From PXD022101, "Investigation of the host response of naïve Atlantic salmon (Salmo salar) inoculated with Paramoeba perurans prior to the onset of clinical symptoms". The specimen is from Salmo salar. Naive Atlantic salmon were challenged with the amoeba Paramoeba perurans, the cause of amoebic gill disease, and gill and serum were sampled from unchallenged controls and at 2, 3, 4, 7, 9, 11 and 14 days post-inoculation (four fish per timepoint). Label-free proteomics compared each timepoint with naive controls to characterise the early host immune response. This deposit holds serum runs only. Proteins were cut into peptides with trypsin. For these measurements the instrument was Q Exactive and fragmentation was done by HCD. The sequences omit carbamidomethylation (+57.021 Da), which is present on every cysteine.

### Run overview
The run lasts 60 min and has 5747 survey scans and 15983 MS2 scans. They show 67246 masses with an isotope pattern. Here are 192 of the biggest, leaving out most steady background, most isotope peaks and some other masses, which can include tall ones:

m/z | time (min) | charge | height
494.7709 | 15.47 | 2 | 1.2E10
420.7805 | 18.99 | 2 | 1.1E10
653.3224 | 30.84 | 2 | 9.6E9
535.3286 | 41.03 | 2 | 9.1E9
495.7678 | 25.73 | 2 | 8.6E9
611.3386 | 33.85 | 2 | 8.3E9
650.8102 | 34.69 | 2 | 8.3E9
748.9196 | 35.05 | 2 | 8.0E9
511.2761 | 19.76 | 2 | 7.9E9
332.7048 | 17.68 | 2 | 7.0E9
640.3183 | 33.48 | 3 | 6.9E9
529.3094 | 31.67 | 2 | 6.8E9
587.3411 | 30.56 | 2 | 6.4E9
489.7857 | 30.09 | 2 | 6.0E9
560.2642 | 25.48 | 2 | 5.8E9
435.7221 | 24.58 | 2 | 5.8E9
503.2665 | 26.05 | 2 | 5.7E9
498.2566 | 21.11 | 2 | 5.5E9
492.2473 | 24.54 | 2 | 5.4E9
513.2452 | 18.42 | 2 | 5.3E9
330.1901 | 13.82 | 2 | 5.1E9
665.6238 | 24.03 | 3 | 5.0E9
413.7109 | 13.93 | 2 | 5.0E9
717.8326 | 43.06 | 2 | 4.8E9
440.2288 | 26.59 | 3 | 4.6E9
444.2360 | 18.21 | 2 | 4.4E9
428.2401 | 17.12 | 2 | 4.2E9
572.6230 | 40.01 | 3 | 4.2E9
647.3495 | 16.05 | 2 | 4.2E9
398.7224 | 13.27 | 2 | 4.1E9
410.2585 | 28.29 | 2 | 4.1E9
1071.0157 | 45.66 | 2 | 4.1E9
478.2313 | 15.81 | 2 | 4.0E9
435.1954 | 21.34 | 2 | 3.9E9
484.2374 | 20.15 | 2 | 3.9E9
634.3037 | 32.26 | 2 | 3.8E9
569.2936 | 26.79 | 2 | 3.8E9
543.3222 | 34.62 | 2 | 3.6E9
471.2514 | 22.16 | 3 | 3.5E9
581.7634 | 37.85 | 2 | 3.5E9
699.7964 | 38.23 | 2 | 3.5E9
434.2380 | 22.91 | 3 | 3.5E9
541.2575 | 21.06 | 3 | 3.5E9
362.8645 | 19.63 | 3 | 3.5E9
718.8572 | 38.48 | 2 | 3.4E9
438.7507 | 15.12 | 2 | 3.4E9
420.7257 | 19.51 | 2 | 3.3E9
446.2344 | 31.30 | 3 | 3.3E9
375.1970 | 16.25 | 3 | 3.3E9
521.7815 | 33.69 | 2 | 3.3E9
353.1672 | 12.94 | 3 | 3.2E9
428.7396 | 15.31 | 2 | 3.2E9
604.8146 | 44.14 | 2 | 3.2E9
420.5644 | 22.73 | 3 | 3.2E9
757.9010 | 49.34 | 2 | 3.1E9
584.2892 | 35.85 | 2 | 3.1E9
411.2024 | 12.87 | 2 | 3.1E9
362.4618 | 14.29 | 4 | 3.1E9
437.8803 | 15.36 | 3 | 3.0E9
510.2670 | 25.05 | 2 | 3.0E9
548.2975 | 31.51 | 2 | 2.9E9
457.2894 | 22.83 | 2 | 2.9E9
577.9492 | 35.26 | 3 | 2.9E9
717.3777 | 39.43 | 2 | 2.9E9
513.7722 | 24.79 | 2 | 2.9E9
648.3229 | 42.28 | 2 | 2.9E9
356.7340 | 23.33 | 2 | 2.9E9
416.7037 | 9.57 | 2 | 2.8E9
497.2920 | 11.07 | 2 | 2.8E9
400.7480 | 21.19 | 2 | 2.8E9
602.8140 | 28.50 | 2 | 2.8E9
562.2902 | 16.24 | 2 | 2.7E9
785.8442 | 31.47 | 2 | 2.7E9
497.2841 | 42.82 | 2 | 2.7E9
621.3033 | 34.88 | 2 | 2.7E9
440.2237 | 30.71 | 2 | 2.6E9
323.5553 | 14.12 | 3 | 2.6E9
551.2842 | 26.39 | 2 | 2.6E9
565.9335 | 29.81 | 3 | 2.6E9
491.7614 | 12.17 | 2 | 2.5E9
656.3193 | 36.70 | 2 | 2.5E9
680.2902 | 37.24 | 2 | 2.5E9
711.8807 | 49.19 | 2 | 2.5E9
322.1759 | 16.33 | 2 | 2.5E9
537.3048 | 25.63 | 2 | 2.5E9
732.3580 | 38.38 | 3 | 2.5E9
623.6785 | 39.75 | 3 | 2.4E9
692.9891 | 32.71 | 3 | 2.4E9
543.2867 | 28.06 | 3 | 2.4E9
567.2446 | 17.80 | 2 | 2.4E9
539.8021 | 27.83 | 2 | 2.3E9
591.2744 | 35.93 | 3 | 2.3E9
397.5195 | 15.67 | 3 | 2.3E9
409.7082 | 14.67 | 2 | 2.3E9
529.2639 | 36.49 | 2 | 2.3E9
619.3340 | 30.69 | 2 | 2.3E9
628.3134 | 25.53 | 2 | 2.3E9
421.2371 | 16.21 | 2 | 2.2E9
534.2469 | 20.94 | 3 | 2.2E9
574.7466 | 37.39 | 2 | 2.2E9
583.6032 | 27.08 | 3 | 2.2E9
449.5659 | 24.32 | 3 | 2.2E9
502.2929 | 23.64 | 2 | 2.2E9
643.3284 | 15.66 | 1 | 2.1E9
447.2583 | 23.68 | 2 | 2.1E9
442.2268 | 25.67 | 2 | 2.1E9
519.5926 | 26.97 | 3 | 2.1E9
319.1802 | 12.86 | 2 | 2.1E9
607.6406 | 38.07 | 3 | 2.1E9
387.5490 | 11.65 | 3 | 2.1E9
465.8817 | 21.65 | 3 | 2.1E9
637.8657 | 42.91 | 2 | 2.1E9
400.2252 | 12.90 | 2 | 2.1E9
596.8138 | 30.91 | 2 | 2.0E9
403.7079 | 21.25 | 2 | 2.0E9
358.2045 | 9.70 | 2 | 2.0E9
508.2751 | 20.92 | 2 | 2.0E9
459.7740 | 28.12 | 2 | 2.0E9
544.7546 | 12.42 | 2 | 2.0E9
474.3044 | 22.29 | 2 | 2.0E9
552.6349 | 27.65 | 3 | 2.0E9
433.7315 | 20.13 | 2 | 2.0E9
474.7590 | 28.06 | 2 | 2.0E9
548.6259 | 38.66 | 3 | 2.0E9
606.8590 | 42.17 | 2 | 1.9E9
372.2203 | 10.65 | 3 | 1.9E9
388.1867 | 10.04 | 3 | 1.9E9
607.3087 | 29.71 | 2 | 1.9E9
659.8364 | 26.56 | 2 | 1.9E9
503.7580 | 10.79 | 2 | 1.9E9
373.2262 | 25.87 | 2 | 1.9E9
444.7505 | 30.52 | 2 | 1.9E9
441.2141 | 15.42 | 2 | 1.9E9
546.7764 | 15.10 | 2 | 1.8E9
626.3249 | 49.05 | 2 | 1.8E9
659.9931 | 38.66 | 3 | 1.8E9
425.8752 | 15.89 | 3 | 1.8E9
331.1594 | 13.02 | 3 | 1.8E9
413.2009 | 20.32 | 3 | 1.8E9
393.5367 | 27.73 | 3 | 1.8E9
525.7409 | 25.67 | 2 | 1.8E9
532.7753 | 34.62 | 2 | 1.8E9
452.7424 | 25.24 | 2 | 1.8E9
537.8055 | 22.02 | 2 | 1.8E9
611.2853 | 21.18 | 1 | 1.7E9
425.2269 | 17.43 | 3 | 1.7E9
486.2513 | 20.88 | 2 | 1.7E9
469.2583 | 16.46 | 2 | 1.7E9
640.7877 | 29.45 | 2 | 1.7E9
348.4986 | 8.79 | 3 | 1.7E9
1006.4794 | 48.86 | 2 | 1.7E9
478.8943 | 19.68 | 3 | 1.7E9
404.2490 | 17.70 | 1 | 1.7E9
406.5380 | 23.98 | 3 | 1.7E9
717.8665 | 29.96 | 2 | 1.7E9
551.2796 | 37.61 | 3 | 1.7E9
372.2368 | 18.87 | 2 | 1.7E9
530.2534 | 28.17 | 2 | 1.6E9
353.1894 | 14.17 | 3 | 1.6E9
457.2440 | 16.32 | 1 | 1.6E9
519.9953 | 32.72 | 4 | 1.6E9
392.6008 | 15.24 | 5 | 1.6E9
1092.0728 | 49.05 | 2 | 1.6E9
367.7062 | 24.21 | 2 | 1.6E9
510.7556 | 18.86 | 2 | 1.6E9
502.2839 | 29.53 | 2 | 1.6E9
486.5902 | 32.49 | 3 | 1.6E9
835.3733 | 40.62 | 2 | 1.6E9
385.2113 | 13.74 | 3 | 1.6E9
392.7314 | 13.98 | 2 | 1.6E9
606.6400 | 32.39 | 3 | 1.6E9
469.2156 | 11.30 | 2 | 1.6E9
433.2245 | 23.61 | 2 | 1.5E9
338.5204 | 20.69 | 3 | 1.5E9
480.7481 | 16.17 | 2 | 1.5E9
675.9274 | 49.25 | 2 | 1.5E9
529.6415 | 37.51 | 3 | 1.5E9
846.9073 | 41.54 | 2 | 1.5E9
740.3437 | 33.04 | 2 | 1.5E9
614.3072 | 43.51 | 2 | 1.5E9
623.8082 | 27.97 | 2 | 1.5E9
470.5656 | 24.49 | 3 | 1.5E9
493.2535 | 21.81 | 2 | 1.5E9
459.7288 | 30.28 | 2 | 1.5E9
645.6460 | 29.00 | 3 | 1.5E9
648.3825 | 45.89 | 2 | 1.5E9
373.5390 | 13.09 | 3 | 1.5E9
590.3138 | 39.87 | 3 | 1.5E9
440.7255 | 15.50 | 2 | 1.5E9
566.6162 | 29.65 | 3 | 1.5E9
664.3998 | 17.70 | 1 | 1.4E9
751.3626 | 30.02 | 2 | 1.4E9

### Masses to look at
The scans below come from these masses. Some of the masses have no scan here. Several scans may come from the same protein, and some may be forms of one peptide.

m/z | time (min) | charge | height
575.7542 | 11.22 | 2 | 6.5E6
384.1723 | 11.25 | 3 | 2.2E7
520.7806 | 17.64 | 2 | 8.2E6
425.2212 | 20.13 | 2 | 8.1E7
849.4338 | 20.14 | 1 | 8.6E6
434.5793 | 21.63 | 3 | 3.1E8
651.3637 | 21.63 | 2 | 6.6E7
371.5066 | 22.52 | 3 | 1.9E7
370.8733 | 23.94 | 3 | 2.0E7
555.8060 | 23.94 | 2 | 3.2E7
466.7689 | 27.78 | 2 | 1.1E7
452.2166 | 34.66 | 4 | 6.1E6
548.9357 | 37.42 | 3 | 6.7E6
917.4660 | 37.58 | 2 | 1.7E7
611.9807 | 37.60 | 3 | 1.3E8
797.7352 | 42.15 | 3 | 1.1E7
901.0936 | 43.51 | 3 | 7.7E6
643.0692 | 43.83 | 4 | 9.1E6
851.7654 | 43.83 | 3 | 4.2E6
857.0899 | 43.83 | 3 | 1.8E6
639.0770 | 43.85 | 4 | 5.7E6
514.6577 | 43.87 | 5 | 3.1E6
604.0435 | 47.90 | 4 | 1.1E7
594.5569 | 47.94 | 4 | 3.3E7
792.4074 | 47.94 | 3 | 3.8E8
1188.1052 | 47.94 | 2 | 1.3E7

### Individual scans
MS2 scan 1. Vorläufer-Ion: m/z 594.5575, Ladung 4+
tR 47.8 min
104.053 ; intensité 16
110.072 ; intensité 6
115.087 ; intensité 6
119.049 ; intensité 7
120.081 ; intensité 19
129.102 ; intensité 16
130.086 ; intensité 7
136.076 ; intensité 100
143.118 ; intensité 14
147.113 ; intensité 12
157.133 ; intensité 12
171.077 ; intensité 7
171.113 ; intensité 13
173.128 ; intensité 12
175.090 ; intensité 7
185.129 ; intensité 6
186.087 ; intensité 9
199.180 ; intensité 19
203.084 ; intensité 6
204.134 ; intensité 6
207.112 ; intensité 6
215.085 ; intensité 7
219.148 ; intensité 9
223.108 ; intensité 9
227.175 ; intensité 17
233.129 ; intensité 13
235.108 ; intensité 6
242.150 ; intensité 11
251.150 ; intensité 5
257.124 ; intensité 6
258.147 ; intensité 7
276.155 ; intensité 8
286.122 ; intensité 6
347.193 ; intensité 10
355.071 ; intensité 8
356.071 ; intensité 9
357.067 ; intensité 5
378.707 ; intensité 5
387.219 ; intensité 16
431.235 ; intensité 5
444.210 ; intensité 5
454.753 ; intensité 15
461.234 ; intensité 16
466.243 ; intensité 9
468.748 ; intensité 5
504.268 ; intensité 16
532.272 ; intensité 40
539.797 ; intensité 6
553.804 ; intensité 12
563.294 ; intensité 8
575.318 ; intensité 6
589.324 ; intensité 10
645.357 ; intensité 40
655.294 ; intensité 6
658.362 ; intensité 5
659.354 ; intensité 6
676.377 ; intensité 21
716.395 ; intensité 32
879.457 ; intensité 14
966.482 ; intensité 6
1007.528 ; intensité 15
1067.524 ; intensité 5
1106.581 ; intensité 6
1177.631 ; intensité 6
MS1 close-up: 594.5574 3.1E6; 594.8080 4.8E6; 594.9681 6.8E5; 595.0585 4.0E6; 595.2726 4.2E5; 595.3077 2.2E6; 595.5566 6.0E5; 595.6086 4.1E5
Top hit: LPHLTNPYAVAMTSYALANAEK, secure, 99%
Peak labels:
104.053	imm M
110.072	imm H
129.102	y1-H2O+
130.086	y1-NH3+
136.076	imm Y
143.118	internal AV-CO
147.113	y1+
157.133	internal AL-CO
171.113	internal AV
175.090	internal AM-CO
185.129	internal AL
186.087	internal AN
203.084	internal AM
207.112	internal YA-CO
235.108	internal YA
242.150	internal AVA
251.150	internal HL
257.124	internal ANA
258.147	y2-H2O+
276.155	y2+
347.193	y3+
378.707	b7-NH3++
387.219	b7++
444.210	y4-NH3+
461.234	y4+
466.243	internal HLTN
468.748	b8++
504.268	b9++
532.272	y5+
553.804	b10++
563.294	internal PHLTN
589.324	b11++
645.357	y6+
658.362	b6-H2O+
659.354	b6-NH3+
676.377	b6+
716.395	y7+
879.457	y8+
966.482	y9+
1007.528	b9+
1177.631	b11+

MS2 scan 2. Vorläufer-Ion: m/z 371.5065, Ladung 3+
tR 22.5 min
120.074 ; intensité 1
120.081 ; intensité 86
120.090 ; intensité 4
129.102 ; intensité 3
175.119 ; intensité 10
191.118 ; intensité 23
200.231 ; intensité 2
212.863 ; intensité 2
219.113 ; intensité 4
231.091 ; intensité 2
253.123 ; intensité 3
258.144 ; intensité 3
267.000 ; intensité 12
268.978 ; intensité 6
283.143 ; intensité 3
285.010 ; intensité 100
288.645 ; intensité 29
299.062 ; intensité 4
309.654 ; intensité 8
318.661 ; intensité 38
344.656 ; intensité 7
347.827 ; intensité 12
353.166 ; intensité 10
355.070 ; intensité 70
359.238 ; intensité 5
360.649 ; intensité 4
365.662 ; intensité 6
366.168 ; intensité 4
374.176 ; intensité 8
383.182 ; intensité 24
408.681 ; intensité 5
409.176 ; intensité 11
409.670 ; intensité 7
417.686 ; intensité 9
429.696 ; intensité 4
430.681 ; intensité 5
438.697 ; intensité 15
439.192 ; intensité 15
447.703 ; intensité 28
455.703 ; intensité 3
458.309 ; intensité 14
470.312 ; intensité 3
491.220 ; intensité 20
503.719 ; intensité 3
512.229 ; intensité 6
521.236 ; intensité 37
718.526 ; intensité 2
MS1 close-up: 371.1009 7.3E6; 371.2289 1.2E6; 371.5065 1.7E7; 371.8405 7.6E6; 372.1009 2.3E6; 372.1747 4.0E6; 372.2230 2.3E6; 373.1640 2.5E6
Top hit: no peptide assigned

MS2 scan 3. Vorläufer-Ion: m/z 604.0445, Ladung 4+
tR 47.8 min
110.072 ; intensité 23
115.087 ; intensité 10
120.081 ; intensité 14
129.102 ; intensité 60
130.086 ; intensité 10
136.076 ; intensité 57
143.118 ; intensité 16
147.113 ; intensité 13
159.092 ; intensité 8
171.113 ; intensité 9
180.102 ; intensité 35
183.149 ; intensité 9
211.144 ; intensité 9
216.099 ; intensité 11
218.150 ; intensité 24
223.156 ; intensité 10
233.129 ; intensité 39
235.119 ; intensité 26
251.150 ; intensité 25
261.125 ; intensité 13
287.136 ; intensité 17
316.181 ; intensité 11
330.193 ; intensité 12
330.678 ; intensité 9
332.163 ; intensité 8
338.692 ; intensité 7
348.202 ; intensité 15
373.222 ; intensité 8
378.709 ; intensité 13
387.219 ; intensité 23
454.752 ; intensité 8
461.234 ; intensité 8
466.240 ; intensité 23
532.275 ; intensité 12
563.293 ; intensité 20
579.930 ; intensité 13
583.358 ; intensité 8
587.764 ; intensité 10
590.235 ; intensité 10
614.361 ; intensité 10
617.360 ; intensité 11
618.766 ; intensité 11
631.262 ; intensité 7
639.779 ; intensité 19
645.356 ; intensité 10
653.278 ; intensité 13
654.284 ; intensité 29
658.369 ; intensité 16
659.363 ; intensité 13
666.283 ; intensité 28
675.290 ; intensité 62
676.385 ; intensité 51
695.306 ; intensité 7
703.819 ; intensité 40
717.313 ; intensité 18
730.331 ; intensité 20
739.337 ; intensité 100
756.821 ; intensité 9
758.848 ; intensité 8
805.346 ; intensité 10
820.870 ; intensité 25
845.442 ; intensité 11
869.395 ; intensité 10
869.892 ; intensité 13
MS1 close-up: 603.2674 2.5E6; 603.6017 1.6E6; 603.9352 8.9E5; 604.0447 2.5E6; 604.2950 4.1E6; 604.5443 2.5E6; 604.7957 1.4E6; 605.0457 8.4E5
Top hit: unknown

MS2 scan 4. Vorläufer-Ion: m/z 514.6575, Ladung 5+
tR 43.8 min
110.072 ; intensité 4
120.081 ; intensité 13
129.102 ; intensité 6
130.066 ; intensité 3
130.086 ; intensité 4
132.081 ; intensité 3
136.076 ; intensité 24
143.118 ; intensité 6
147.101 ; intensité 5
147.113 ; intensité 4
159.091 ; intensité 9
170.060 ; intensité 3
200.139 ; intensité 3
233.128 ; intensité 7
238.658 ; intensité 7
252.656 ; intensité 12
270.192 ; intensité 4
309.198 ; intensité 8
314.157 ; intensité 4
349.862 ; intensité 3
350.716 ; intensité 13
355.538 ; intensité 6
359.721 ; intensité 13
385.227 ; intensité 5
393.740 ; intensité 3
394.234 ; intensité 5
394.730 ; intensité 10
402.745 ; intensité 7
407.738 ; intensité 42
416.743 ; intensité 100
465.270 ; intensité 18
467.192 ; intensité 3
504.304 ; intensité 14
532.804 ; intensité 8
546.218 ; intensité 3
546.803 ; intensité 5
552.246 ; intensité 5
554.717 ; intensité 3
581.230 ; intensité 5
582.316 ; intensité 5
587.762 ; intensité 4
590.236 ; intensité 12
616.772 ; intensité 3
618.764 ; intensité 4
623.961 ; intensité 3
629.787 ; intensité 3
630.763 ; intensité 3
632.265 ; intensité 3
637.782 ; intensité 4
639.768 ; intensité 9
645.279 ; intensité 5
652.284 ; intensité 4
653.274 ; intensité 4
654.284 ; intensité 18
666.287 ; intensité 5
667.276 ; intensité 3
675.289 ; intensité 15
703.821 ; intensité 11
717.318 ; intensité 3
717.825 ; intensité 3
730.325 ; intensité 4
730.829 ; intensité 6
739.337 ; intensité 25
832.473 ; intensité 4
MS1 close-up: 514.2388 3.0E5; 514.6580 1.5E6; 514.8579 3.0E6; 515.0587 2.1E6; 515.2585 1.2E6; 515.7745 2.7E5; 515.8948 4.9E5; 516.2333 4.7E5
Top hit: RLPHLTNPYAVAMTSYALANAEK plus a potassium ion in place of a proton (+37.956 Da), site not determined, probable, 90%
Peak labels:
110.072	imm H
129.102	y1-H2O+
130.086	y1-NH3+
136.076	imm Y
147.113	y1+
252.656	b4++
270.192	b2+
309.198	b5++
350.716	b6-H2O++
359.721	b6++
407.738	b7-H2O++
416.743	b7++
465.270	b8++
504.304	b4+
546.803	b9++
582.316	b10++
618.764	y11++
645.279	y12-H2O++
654.284	y12++
666.287	y6-NH3+
703.821	y13++
730.829	y14-NH3++
739.337	y14++
832.473	b7+

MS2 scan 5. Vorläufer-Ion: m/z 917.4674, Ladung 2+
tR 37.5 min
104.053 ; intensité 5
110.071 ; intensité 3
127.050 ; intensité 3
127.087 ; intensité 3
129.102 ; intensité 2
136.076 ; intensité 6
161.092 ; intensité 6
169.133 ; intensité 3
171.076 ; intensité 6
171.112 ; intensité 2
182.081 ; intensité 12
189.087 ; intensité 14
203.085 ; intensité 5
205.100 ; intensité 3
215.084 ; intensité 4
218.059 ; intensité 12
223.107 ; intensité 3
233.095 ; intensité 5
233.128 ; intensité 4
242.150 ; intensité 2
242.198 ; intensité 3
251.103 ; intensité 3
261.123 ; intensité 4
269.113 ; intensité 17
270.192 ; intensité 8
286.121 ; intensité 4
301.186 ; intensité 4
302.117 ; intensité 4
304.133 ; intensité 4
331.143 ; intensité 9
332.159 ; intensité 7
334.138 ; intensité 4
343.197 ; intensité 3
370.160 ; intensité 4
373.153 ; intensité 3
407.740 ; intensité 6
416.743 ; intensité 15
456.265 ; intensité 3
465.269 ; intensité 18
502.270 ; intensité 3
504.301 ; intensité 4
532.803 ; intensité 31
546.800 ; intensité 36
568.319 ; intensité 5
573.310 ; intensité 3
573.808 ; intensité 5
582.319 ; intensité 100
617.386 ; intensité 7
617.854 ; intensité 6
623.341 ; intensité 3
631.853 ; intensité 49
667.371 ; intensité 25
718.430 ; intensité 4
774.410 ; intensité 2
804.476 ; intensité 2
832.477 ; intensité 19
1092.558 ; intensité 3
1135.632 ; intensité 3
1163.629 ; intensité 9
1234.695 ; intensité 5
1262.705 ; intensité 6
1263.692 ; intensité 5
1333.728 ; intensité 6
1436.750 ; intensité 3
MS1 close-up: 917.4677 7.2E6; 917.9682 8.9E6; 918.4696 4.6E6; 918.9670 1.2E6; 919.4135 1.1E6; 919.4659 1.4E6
Relative to scan 4, the neutral mass is about 735.33 Da lighter. Shared peaks include that scan's b2+, b4+, b7+, b8++, b9++ and b10++.
Top hit: RLPHLTNPYAVAMTSY, secure, 99%
Peak labels:
104.053	imm M
110.071	imm H
136.076	imm Y
161.092	internal TS-CO
171.076	internal TS-H2O
171.112	internal AV
182.081	y1+
189.087	internal TS
203.085	internal AM
205.100	internal MT-CO
215.084	internal MT-H2O
233.095	internal MT
233.128	internal PY-CO
242.150	internal AVA
242.198	a2+
251.103	y2-H2O+
261.123	internal PY
269.113	y2+
270.192	b2+
286.121	internal AMT-H2O
304.133	internal AMT
332.159	internal PYA
370.160	y3+
456.265	b8-H2O++
465.269	b8++
504.301	b4+
546.800	b9++
573.310	b10-H2O++
573.808	b10-NH3++
582.319	b10++
617.386	b5+
623.341	b11-NH3++
631.853	b11++
667.371	b12++
718.430	b6+
774.410	b14-H2O++
804.476	a7+
832.477	b7+
1135.632	a10+
1163.629	b10+
1234.695	a11+
1262.705	b11+
1333.728	b12+

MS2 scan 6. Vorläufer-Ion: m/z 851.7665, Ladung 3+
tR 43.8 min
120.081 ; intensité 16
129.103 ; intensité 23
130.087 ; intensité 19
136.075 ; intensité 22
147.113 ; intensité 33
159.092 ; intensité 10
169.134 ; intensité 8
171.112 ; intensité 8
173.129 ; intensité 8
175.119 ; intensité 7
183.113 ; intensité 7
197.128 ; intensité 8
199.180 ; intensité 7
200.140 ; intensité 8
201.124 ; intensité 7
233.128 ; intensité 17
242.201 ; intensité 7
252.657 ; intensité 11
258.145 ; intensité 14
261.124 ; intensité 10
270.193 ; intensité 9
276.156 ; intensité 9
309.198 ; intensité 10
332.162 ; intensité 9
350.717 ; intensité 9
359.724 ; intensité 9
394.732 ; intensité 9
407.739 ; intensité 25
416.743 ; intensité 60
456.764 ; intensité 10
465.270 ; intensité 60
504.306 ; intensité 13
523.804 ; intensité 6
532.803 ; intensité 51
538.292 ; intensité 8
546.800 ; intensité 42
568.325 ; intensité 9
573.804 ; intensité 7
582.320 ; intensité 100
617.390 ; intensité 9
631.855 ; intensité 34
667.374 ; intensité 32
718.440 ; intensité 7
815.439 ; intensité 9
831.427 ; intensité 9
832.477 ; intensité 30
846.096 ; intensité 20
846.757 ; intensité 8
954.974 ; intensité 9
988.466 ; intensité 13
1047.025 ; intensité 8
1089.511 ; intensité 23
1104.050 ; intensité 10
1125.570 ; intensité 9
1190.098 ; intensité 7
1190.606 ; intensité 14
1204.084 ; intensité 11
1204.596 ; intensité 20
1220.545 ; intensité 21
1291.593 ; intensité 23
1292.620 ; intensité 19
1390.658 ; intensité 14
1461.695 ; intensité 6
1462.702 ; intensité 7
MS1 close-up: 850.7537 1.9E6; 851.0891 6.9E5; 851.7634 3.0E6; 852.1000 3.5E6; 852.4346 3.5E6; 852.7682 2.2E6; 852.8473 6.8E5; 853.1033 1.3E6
Top hit: not identified

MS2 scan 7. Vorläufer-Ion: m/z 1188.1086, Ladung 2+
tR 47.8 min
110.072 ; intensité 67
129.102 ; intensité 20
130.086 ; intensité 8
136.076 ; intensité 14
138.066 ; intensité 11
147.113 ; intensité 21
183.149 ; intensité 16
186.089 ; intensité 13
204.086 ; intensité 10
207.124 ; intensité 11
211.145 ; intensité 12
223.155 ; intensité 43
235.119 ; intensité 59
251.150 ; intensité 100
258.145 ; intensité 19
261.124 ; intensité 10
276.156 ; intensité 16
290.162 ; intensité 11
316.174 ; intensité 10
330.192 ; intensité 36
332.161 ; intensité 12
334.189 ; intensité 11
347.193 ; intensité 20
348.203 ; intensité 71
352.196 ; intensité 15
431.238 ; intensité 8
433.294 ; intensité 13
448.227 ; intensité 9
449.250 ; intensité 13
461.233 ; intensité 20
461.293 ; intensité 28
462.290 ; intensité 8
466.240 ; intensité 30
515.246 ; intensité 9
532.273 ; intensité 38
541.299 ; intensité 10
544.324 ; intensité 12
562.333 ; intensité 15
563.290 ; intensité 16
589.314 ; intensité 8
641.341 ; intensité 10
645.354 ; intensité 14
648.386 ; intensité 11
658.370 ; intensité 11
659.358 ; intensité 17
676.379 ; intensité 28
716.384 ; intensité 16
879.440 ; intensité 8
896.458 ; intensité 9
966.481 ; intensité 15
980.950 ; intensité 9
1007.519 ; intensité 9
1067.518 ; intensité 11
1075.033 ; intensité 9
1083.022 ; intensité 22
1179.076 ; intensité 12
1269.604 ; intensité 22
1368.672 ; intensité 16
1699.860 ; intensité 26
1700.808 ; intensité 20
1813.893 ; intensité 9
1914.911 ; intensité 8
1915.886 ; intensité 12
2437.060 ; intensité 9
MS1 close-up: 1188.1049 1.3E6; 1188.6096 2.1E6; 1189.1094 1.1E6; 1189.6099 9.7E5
Same neutral mass as scan 1, in a different charge state and at about the same time. Recurring here: that scan's y2+, y3+, y4+, y5+, y6+, y7+, y8+ and y9+.
Top hit: LPHLTNPYAVAMTSYALANAEK, secure, 99%
Peak labels:
110.072	imm H
129.102	y1-H2O+
130.086	y1-NH3+
136.076	imm Y
147.113	y1+
183.149	a2+
207.124	internal PH-CO
211.145	b2+
223.155	internal HL-CO
235.119	internal PH
251.150	internal HL
258.145	y2-H2O+
261.124	internal PY
276.156	y2+
330.192	b3-H2O+
332.161	internal PYA
334.189	internal HLT-H2O
347.193	y3+
348.203	b3+
352.196	internal HLT
433.294	a4+
449.250	internal PHLT
461.233	y4+
461.293	b4+
466.240	internal HLTN
515.246	y5-NH3+
532.273	y5+
544.324	b5-H2O+
562.333	b5+
563.290	internal PHLTN
589.314	b11++
645.354	y6+
658.370	b6-H2O+
659.358	b6-NH3+
676.379	b6+
716.384	y7+
879.440	y8+
966.481	y9+
1007.519	b9+
1067.518	y10+
1083.022	y20++
1269.604	y12+
1368.672	y13+
1699.860	y16+
1813.893	y17+
1914.911	y18+

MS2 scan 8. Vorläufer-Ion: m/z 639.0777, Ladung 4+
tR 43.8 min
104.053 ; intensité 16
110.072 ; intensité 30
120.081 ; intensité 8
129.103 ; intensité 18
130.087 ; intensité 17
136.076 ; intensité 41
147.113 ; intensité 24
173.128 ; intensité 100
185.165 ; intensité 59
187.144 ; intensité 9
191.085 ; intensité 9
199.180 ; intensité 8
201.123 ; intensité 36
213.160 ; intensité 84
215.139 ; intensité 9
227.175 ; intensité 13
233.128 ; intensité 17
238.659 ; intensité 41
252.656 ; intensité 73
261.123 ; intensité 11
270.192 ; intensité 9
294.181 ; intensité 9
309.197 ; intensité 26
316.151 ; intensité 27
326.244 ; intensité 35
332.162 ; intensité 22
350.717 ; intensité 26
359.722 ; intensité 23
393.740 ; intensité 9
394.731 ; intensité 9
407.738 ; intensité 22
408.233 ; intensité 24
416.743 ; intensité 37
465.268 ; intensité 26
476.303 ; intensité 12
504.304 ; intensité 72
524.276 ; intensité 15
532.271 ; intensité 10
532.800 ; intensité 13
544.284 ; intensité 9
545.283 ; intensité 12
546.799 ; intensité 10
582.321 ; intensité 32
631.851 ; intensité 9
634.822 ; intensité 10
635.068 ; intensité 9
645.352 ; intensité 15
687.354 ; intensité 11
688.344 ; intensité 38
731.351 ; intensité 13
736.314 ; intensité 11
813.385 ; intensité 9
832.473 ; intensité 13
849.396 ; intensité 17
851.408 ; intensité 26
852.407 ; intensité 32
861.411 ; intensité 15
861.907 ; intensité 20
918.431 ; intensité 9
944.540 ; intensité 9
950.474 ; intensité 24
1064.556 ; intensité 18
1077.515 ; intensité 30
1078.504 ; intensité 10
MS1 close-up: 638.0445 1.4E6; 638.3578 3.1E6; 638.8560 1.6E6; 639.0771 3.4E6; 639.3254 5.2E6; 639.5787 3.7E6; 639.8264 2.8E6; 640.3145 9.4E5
Top hit: no peptide assigned

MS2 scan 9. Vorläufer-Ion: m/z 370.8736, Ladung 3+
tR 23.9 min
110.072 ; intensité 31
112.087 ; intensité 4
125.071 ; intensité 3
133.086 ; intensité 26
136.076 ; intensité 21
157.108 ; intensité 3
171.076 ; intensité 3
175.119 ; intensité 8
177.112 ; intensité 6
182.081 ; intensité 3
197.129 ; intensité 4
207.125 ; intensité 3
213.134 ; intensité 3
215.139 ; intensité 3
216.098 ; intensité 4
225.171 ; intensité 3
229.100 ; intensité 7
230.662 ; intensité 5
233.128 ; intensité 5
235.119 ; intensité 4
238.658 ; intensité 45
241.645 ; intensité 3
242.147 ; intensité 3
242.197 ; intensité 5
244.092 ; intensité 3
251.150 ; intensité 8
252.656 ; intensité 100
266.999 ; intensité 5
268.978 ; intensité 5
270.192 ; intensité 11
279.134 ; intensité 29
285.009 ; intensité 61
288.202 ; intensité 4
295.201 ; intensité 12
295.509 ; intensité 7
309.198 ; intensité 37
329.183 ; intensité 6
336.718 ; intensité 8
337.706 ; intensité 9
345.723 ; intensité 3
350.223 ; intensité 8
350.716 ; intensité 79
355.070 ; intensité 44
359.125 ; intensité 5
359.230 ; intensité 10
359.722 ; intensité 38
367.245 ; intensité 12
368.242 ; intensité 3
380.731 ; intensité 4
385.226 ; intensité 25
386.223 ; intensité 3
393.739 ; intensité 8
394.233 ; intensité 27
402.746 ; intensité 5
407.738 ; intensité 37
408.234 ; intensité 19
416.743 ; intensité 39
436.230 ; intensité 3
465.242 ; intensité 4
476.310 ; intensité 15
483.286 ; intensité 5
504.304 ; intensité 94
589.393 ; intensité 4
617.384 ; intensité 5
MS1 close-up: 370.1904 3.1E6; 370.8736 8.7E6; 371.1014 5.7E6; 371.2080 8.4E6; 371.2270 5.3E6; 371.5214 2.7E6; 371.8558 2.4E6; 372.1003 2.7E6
Relative to scan 5, this peptide measures about 723.32 Da lighter. Shared peaks include scan 5's b2+, b4+, b5+ and y1+.
Top hit: RLPHLTNPY, secure, 99%
Peak labels:
110.072	imm H
112.087	imm R-NH3
136.076	imm Y
175.119	b3-H2O++
182.081	y1+
197.129	internal LT-H2O
207.125	internal PH-CO
215.139	internal LT
216.098	internal TN
235.119	internal PH
242.197	a2+
251.150	internal HL
252.656	b4++
270.192	b2+
279.134	y2+
309.198	b5++
329.183	internal LTN
350.223	b3-NH3+
350.716	b6-H2O++
359.722	b6++
367.245	b3+
407.738	b7-H2O++
408.234	b7-NH3++
416.743	b7++
476.310	a4+
504.304	b4+
589.393	a5+
617.384	b5+

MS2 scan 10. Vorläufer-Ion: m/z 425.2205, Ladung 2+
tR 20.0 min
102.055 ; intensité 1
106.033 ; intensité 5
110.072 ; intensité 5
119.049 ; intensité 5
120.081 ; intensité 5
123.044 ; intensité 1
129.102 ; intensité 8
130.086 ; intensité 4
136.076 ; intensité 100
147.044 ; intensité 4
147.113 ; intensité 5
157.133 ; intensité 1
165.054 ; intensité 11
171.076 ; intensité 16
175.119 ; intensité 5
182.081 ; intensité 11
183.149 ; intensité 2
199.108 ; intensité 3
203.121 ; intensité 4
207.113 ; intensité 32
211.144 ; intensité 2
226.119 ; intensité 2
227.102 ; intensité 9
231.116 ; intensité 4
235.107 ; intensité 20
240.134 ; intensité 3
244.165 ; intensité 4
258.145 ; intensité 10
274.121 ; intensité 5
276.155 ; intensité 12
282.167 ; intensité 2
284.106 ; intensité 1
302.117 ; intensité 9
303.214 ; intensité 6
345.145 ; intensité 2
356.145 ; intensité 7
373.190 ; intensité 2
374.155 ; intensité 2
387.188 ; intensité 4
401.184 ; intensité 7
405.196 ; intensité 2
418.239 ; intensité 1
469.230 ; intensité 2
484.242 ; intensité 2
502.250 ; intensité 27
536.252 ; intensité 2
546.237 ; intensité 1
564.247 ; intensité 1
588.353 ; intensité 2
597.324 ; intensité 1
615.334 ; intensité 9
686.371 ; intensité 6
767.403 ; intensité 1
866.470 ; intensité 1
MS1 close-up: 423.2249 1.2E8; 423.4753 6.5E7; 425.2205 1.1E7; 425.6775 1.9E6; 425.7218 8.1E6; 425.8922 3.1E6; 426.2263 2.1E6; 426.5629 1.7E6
Top hit: YALPEEK, secure, 99%
Peak labels:
102.055	imm E
129.102	y1-H2O+
130.086	y1-NH3+
136.076	imm Y
147.113	y1+
183.149	internal LP-CO
199.108	internal PE-CO
207.113	a2+
211.144	internal LP
227.102	internal PE
235.107	b2+
258.145	y2-H2O+
276.155	y2+
356.145	internal PEE
387.188	y3-H2O+
405.196	y3+
469.230	internal LPEE
484.242	y4-H2O+
502.250	y4+
597.324	y5-H2O+
615.334	y5+
686.371	y6+

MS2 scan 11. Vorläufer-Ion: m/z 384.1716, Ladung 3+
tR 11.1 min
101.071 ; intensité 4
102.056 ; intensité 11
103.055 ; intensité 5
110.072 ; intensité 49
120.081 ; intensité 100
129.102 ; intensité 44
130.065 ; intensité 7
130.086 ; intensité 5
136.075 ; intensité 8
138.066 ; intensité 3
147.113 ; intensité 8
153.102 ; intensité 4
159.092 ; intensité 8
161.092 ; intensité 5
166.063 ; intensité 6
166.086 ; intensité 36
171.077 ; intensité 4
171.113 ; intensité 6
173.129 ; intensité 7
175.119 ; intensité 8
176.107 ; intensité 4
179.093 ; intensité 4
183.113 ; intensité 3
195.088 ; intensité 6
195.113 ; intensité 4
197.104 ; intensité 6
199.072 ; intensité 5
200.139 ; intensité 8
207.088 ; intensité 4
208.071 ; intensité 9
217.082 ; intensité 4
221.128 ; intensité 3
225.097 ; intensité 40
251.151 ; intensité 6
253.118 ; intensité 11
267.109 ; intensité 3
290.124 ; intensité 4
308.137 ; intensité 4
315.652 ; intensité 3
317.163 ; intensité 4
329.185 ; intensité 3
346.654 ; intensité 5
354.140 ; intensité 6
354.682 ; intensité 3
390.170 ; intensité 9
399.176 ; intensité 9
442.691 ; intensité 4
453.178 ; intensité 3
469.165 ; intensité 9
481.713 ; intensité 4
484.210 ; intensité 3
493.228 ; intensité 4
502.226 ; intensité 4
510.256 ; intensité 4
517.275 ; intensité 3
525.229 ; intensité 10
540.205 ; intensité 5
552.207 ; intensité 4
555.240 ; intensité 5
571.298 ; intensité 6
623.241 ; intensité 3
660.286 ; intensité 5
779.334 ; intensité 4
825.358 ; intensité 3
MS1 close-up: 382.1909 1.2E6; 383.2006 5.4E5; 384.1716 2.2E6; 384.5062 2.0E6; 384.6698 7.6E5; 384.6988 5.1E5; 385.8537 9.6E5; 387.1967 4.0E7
Top hit: TSHEDAKESF, secure, 99%
Peak labels:
102.056	imm E
110.072	imm H
120.081	imm F
161.092	a2+
166.086	y1+
171.077	b2-H2O+
197.104	internal SH-CO
199.072	internal ES-H2O
200.139	internal AK
207.088	internal SH-H2O
217.082	internal ES
225.097	internal SH
253.118	y2+
267.109	internal HE
308.137	b3-H2O+
354.140	internal SHE
469.165	internal SHED
481.713	y8++
484.210	b9-H2O++
493.228	y4-NH3+
510.256	y4+
525.229	y9++
552.207	b5-H2O+
623.241	b6-H2O+
825.358	y7+

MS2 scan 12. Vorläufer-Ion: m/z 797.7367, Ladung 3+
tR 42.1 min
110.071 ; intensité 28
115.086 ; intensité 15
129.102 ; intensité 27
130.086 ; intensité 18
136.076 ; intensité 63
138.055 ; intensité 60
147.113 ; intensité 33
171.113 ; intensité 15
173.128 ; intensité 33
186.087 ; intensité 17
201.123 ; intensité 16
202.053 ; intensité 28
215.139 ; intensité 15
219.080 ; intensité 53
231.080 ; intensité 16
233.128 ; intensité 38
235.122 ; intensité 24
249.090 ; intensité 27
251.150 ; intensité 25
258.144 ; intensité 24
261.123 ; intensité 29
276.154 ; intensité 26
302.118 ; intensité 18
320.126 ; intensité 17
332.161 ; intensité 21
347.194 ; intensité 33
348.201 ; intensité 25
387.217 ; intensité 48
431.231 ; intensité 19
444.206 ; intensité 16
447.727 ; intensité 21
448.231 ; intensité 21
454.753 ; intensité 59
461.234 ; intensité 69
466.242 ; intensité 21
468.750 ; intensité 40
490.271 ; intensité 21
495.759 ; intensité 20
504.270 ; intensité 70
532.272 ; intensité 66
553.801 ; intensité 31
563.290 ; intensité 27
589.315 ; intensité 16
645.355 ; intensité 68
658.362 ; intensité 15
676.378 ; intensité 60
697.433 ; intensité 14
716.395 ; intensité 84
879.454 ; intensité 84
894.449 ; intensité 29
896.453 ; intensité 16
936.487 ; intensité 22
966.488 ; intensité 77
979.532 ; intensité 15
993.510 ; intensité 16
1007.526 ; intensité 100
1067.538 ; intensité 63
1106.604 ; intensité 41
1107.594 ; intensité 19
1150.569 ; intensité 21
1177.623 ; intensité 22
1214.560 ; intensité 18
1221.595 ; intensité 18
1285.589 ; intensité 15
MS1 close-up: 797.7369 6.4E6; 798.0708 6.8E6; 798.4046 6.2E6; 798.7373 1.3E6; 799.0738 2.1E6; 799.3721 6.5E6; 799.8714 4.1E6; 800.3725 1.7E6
Compared with scan 7, this peptide measures about 15.99 Da heavier. Recurring here: that scan's y3+, y4+, y5+, y6+, y7+, y8+, y9+ and y10+. Shifted by that mass: that scan's y12+ to 1285.589.
Top hit: LPHLTNPYAVAM[Oxidation]TSYALANAEK, secure, 99%
Peak labels:
110.071	imm H
129.102	y1-H2O+
130.086	y1-NH3+
136.076	imm Y
147.113	y1+
171.113	internal AV
186.087	internal AN
215.139	internal LT
219.080	internal AM[Oxidation]
231.080	internal M[Oxidation]T-H2O
233.128	internal PY-CO
249.090	internal M[Oxidation]T
251.150	internal HL
258.144	y2-H2O+
261.123	internal PY
276.154	y2+
302.118	internal AM[Oxidation]T-H2O
320.126	internal AM[Oxidation]T
332.161	internal PYA
347.194	y3+
348.201	b3+
387.217	b7++
431.231	y8-H2O++
444.206	y4-NH3+
461.234	y4+
466.242	internal HLTN
468.750	b8++
495.759	b9-NH3++
504.270	b9++
532.272	y5+
553.801	b10++
563.290	internal PHLTN
589.315	b11++
645.355	y6+
658.362	b6-H2O+
676.378	b6+
716.395	y7+
879.454	y8+
936.487	b8+
966.488	y9+
979.532	a9+
1007.526	b9+
1067.538	y10+
1106.604	b10+
1150.569	y11-CH4SO+
1177.623	b11+
1214.560	y11+
1285.589	y12+

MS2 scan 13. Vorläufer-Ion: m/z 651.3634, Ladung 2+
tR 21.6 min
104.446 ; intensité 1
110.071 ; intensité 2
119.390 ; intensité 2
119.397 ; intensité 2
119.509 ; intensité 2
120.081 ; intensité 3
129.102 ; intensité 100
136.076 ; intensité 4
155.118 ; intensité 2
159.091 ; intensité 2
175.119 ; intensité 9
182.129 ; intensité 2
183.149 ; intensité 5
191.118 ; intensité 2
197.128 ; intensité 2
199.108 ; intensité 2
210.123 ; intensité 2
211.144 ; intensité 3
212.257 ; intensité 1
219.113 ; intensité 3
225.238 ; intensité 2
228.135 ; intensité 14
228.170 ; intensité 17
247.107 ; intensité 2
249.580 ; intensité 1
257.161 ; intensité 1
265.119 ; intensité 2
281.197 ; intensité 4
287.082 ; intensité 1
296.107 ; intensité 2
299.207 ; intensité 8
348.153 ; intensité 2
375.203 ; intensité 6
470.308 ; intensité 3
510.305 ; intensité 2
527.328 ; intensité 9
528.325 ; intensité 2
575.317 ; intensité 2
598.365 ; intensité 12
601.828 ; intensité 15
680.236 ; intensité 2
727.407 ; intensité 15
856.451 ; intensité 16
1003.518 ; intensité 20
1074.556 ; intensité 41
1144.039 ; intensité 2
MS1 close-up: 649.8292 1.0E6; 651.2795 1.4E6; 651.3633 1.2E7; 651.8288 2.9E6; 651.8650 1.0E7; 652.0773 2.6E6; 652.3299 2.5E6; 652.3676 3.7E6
Top hit: VKAFEEAGPVVR, secure, 99%
Peak labels:
120.081	imm F
175.119	y1+
191.118	internal AF-CO
197.128	internal PV
211.144	b2-NH3+
219.113	internal AF
228.170	b2+
257.161	y2-NH3+
281.197	b3-H2O+
299.207	b3+
348.153	internal AFE
470.308	y4+
510.305	y5-NH3+
527.328	y5+
575.317	b5+
598.365	y6+
601.828	y11++
727.407	y7+
856.451	y8+
1003.518	y9+
1074.556	y10+

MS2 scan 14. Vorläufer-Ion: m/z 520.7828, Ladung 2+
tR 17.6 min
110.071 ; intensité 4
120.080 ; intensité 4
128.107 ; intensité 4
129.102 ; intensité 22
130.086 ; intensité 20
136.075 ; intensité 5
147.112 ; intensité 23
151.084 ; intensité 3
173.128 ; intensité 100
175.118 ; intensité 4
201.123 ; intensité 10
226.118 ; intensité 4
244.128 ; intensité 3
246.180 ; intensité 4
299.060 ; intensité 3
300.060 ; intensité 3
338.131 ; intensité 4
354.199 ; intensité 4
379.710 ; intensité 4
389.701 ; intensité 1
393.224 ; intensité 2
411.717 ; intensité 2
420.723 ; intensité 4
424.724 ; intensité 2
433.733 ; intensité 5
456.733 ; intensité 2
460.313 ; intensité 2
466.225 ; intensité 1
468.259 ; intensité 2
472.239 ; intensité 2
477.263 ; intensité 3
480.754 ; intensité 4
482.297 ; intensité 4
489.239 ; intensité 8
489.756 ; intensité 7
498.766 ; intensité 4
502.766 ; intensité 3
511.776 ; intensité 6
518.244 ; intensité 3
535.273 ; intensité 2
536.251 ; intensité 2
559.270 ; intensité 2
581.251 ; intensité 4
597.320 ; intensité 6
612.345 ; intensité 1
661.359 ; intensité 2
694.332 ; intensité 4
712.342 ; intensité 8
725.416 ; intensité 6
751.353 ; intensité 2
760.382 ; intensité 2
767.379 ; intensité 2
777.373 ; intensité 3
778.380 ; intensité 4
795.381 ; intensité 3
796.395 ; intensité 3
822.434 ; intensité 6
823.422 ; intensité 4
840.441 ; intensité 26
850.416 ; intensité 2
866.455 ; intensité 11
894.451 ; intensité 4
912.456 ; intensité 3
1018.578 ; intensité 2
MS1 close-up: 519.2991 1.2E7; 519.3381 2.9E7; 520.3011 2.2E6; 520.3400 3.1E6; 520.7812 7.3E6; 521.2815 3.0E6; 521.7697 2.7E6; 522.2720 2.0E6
Top hit: SIDKDLTVK with a sodium ion in place of a proton (+21.982 Da); the site is not settled, probable, 90%
Peak labels:
129.102	y1-H2O+
130.086	y1-NH3+
147.112	y1+
173.128	a2+
201.123	b2+
244.128	internal DK
246.180	y2+
411.717	y7-H2O++
420.723	y7++
460.313	y4+
468.259	y8-H2O++
477.263	y8++
511.776	prec-H2O++
581.251	b5+
597.320	y5+
694.332	b6+
725.416	y6+
777.373	b7-H2O+
795.381	b7+
822.434	y7-H2O+
823.422	y7-NH3+
840.441	y7+
866.455	a8+
894.451	b8+

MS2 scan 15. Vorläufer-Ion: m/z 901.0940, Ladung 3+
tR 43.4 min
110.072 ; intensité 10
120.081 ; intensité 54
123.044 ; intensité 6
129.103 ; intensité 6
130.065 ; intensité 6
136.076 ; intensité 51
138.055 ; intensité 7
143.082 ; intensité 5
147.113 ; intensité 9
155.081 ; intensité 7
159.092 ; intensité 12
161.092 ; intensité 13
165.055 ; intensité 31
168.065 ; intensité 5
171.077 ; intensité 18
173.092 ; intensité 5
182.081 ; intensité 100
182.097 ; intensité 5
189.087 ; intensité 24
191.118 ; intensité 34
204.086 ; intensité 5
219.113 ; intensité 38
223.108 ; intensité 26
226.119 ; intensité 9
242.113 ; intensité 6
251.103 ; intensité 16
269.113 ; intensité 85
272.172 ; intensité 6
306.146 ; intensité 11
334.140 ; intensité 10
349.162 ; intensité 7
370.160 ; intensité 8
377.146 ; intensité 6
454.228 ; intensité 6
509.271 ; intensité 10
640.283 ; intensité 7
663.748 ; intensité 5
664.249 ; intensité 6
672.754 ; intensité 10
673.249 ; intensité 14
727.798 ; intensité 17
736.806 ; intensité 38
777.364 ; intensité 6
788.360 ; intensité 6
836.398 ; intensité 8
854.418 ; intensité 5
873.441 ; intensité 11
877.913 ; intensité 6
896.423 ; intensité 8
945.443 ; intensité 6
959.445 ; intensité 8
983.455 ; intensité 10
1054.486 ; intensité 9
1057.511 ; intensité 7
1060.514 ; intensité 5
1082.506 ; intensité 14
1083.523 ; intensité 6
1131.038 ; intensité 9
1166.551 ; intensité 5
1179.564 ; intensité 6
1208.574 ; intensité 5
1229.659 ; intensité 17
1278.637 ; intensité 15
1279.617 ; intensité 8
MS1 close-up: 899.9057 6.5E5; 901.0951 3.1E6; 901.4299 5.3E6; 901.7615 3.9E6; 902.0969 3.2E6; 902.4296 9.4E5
Top hit: FASPQLDHWPVPGGHQYTLEATSY, secure, 99%
Peak labels:
110.072	imm H
120.081	imm F
136.076	imm Y
155.081	internal PG
159.092	imm W
161.092	internal TS-CO
171.077	internal TS-H2O
173.092	internal AT
182.081	y1+
189.087	internal TS
191.118	a2+
219.113	b2+
226.119	internal PQ
251.103	y2-H2O+
269.113	y2+
306.146	b3+
349.162	internal PGGH
370.160	y3+
454.228	internal PQLD
640.283	internal PGGHQY
777.364	internal PQLDHW
877.913	b16++
896.423	b8+
959.445	b17++
1057.511	b19-H2O++
1082.506	b9+
1131.038	b20++
1166.551	b21++
1179.564	b10+
1208.574	b22-NH3++
1278.637	b11+

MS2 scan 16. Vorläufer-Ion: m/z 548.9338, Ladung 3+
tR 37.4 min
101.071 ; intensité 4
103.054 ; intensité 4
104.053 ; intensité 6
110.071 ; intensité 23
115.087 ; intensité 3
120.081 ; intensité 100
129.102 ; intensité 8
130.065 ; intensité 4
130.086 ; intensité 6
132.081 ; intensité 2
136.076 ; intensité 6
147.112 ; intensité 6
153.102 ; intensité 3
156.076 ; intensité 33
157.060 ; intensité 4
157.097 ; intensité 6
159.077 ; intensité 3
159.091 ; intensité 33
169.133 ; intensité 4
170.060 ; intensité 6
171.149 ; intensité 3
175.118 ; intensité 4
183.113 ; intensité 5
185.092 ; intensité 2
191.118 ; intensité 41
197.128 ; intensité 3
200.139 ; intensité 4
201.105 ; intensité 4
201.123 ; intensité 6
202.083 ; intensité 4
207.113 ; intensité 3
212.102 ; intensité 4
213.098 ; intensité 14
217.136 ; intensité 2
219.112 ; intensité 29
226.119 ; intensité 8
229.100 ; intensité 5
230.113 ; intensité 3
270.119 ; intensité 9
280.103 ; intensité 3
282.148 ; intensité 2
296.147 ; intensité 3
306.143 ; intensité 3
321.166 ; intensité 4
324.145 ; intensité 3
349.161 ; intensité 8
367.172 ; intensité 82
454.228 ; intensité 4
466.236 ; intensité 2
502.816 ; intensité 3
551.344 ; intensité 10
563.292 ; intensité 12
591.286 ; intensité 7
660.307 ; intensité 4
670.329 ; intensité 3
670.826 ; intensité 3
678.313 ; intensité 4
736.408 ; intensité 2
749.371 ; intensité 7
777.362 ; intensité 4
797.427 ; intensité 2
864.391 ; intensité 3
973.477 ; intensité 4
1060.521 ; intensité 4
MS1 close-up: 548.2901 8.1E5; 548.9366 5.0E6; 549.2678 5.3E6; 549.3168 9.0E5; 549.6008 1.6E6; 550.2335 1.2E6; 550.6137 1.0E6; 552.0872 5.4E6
Top hit: FASPQLDHWPVPGGH, secure, 99%
Peak labels:
101.071	imm Q
110.071	imm H
120.081	imm F
156.076	y1+
157.097	internal SP-CO
159.077	internal AS
159.091	imm W
169.133	internal PV-CO
185.092	internal SP
191.118	a2+
197.128	internal PV
212.102	internal PGG
213.098	y2+
219.112	b2+
226.119	internal PQ
270.119	y3+
282.148	y6++
296.147	internal HW-CO
306.143	b3+
324.145	internal HW
349.161	y4-H2O+
367.172	y4+
454.228	internal PQLD
466.236	y5+
563.292	y6+
591.286	internal PQLDH
670.329	y12++
670.826	y12++ iso1
749.371	y7+
777.362	internal PQLDHW

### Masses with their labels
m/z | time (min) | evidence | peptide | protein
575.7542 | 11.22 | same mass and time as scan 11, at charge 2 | TSHEDAKESF | Complement C3 (A0A1S3QRL5)
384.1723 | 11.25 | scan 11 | TSHEDAKESF | Complement C3 (A0A1S3QRL5)
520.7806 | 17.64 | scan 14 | SIDKDLTVK + a sodium ion in place of a proton (+21.982 Da) (site open) | Complement C3 (A0A1S3QRL5)
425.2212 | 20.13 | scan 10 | YALPEEK | Complement C3 (A0A1S3QRL5)
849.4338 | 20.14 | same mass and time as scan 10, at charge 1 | YALPEEK | Complement C3 (A0A1S3QRL5)
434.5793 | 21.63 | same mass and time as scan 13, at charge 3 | VKAFEEAGPVVR | Complement C3 (A0A1S3QRL5)
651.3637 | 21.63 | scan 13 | VKAFEEAGPVVR | Complement C3 (A0A1S3QRL5)
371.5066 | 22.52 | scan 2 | unassigned | -
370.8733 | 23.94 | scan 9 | RLPHLTNPY | Complement C3 (A0A1S3QRL5)
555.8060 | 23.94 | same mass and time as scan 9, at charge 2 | RLPHLTNPY | Complement C3 (A0A1S3QRL5)
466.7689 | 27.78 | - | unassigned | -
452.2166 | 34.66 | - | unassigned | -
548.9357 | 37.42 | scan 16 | FASPQLDHWPVPGGH | Complement C3 (A0A1S3QRL5)
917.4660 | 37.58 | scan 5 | RLPHLTNPYAVAMTSY | Complement C3 (A0A1S3QRL5)
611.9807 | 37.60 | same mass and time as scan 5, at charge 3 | RLPHLTNPYAVAMTSY | Complement C3 (A0A1S3QRL5)
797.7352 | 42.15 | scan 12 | LPHLTNPYAVAM[Oxidation]TSYALANAEK | Complement C3 (A0A1S3QRL5)
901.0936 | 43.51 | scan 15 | FASPQLDHWPVPGGHQYTLEATSY | Complement C3 (A0A1S3QRL5)
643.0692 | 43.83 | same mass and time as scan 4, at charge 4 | RLPHLTNPYAVAMTSYALANAEK with a potassium ion in place of a proton (+37.956 Da); the site is not settled | Complement C3 (A0A1S3QRL5)
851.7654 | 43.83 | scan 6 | unassigned | -
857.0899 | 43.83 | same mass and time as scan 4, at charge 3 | RLPHLTNPYAVAMTSYALANAEK with a potassium ion in place of a proton (+37.956 Da); the site is not settled | Complement C3 (A0A1S3QRL5)
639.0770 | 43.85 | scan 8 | unassigned | -
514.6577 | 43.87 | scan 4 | RLPHLTNPYAVAMTSYALANAEK, carrying a potassium ion in place of a proton (+37.956 Da) at an undetermined site | Complement C3 (A0A1S3QRL5)
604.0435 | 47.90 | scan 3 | unassigned | -
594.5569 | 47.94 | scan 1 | LPHLTNPYAVAMTSYALANAEK | Complement C3 (A0A1S3QRL5)
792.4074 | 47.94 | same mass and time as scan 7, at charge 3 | LPHLTNPYAVAMTSYALANAEK | Complement C3 (A0A1S3QRL5)
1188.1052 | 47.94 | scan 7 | LPHLTNPYAVAMTSYALANAEK | Complement C3 (A0A1S3QRL5)

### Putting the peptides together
- Scans 1, 4, 5, 7, 9, 10, 11, 12, 13, 14, 15 and 16: 10 peptides of Complement C3 (LOC106595495, A0A1S3QRL5). These scans cover residues 1180-1202, 1211-1234, 1242-1253, 1325-1333, 1349-1355 and 1374-1383 of its 1664 residues.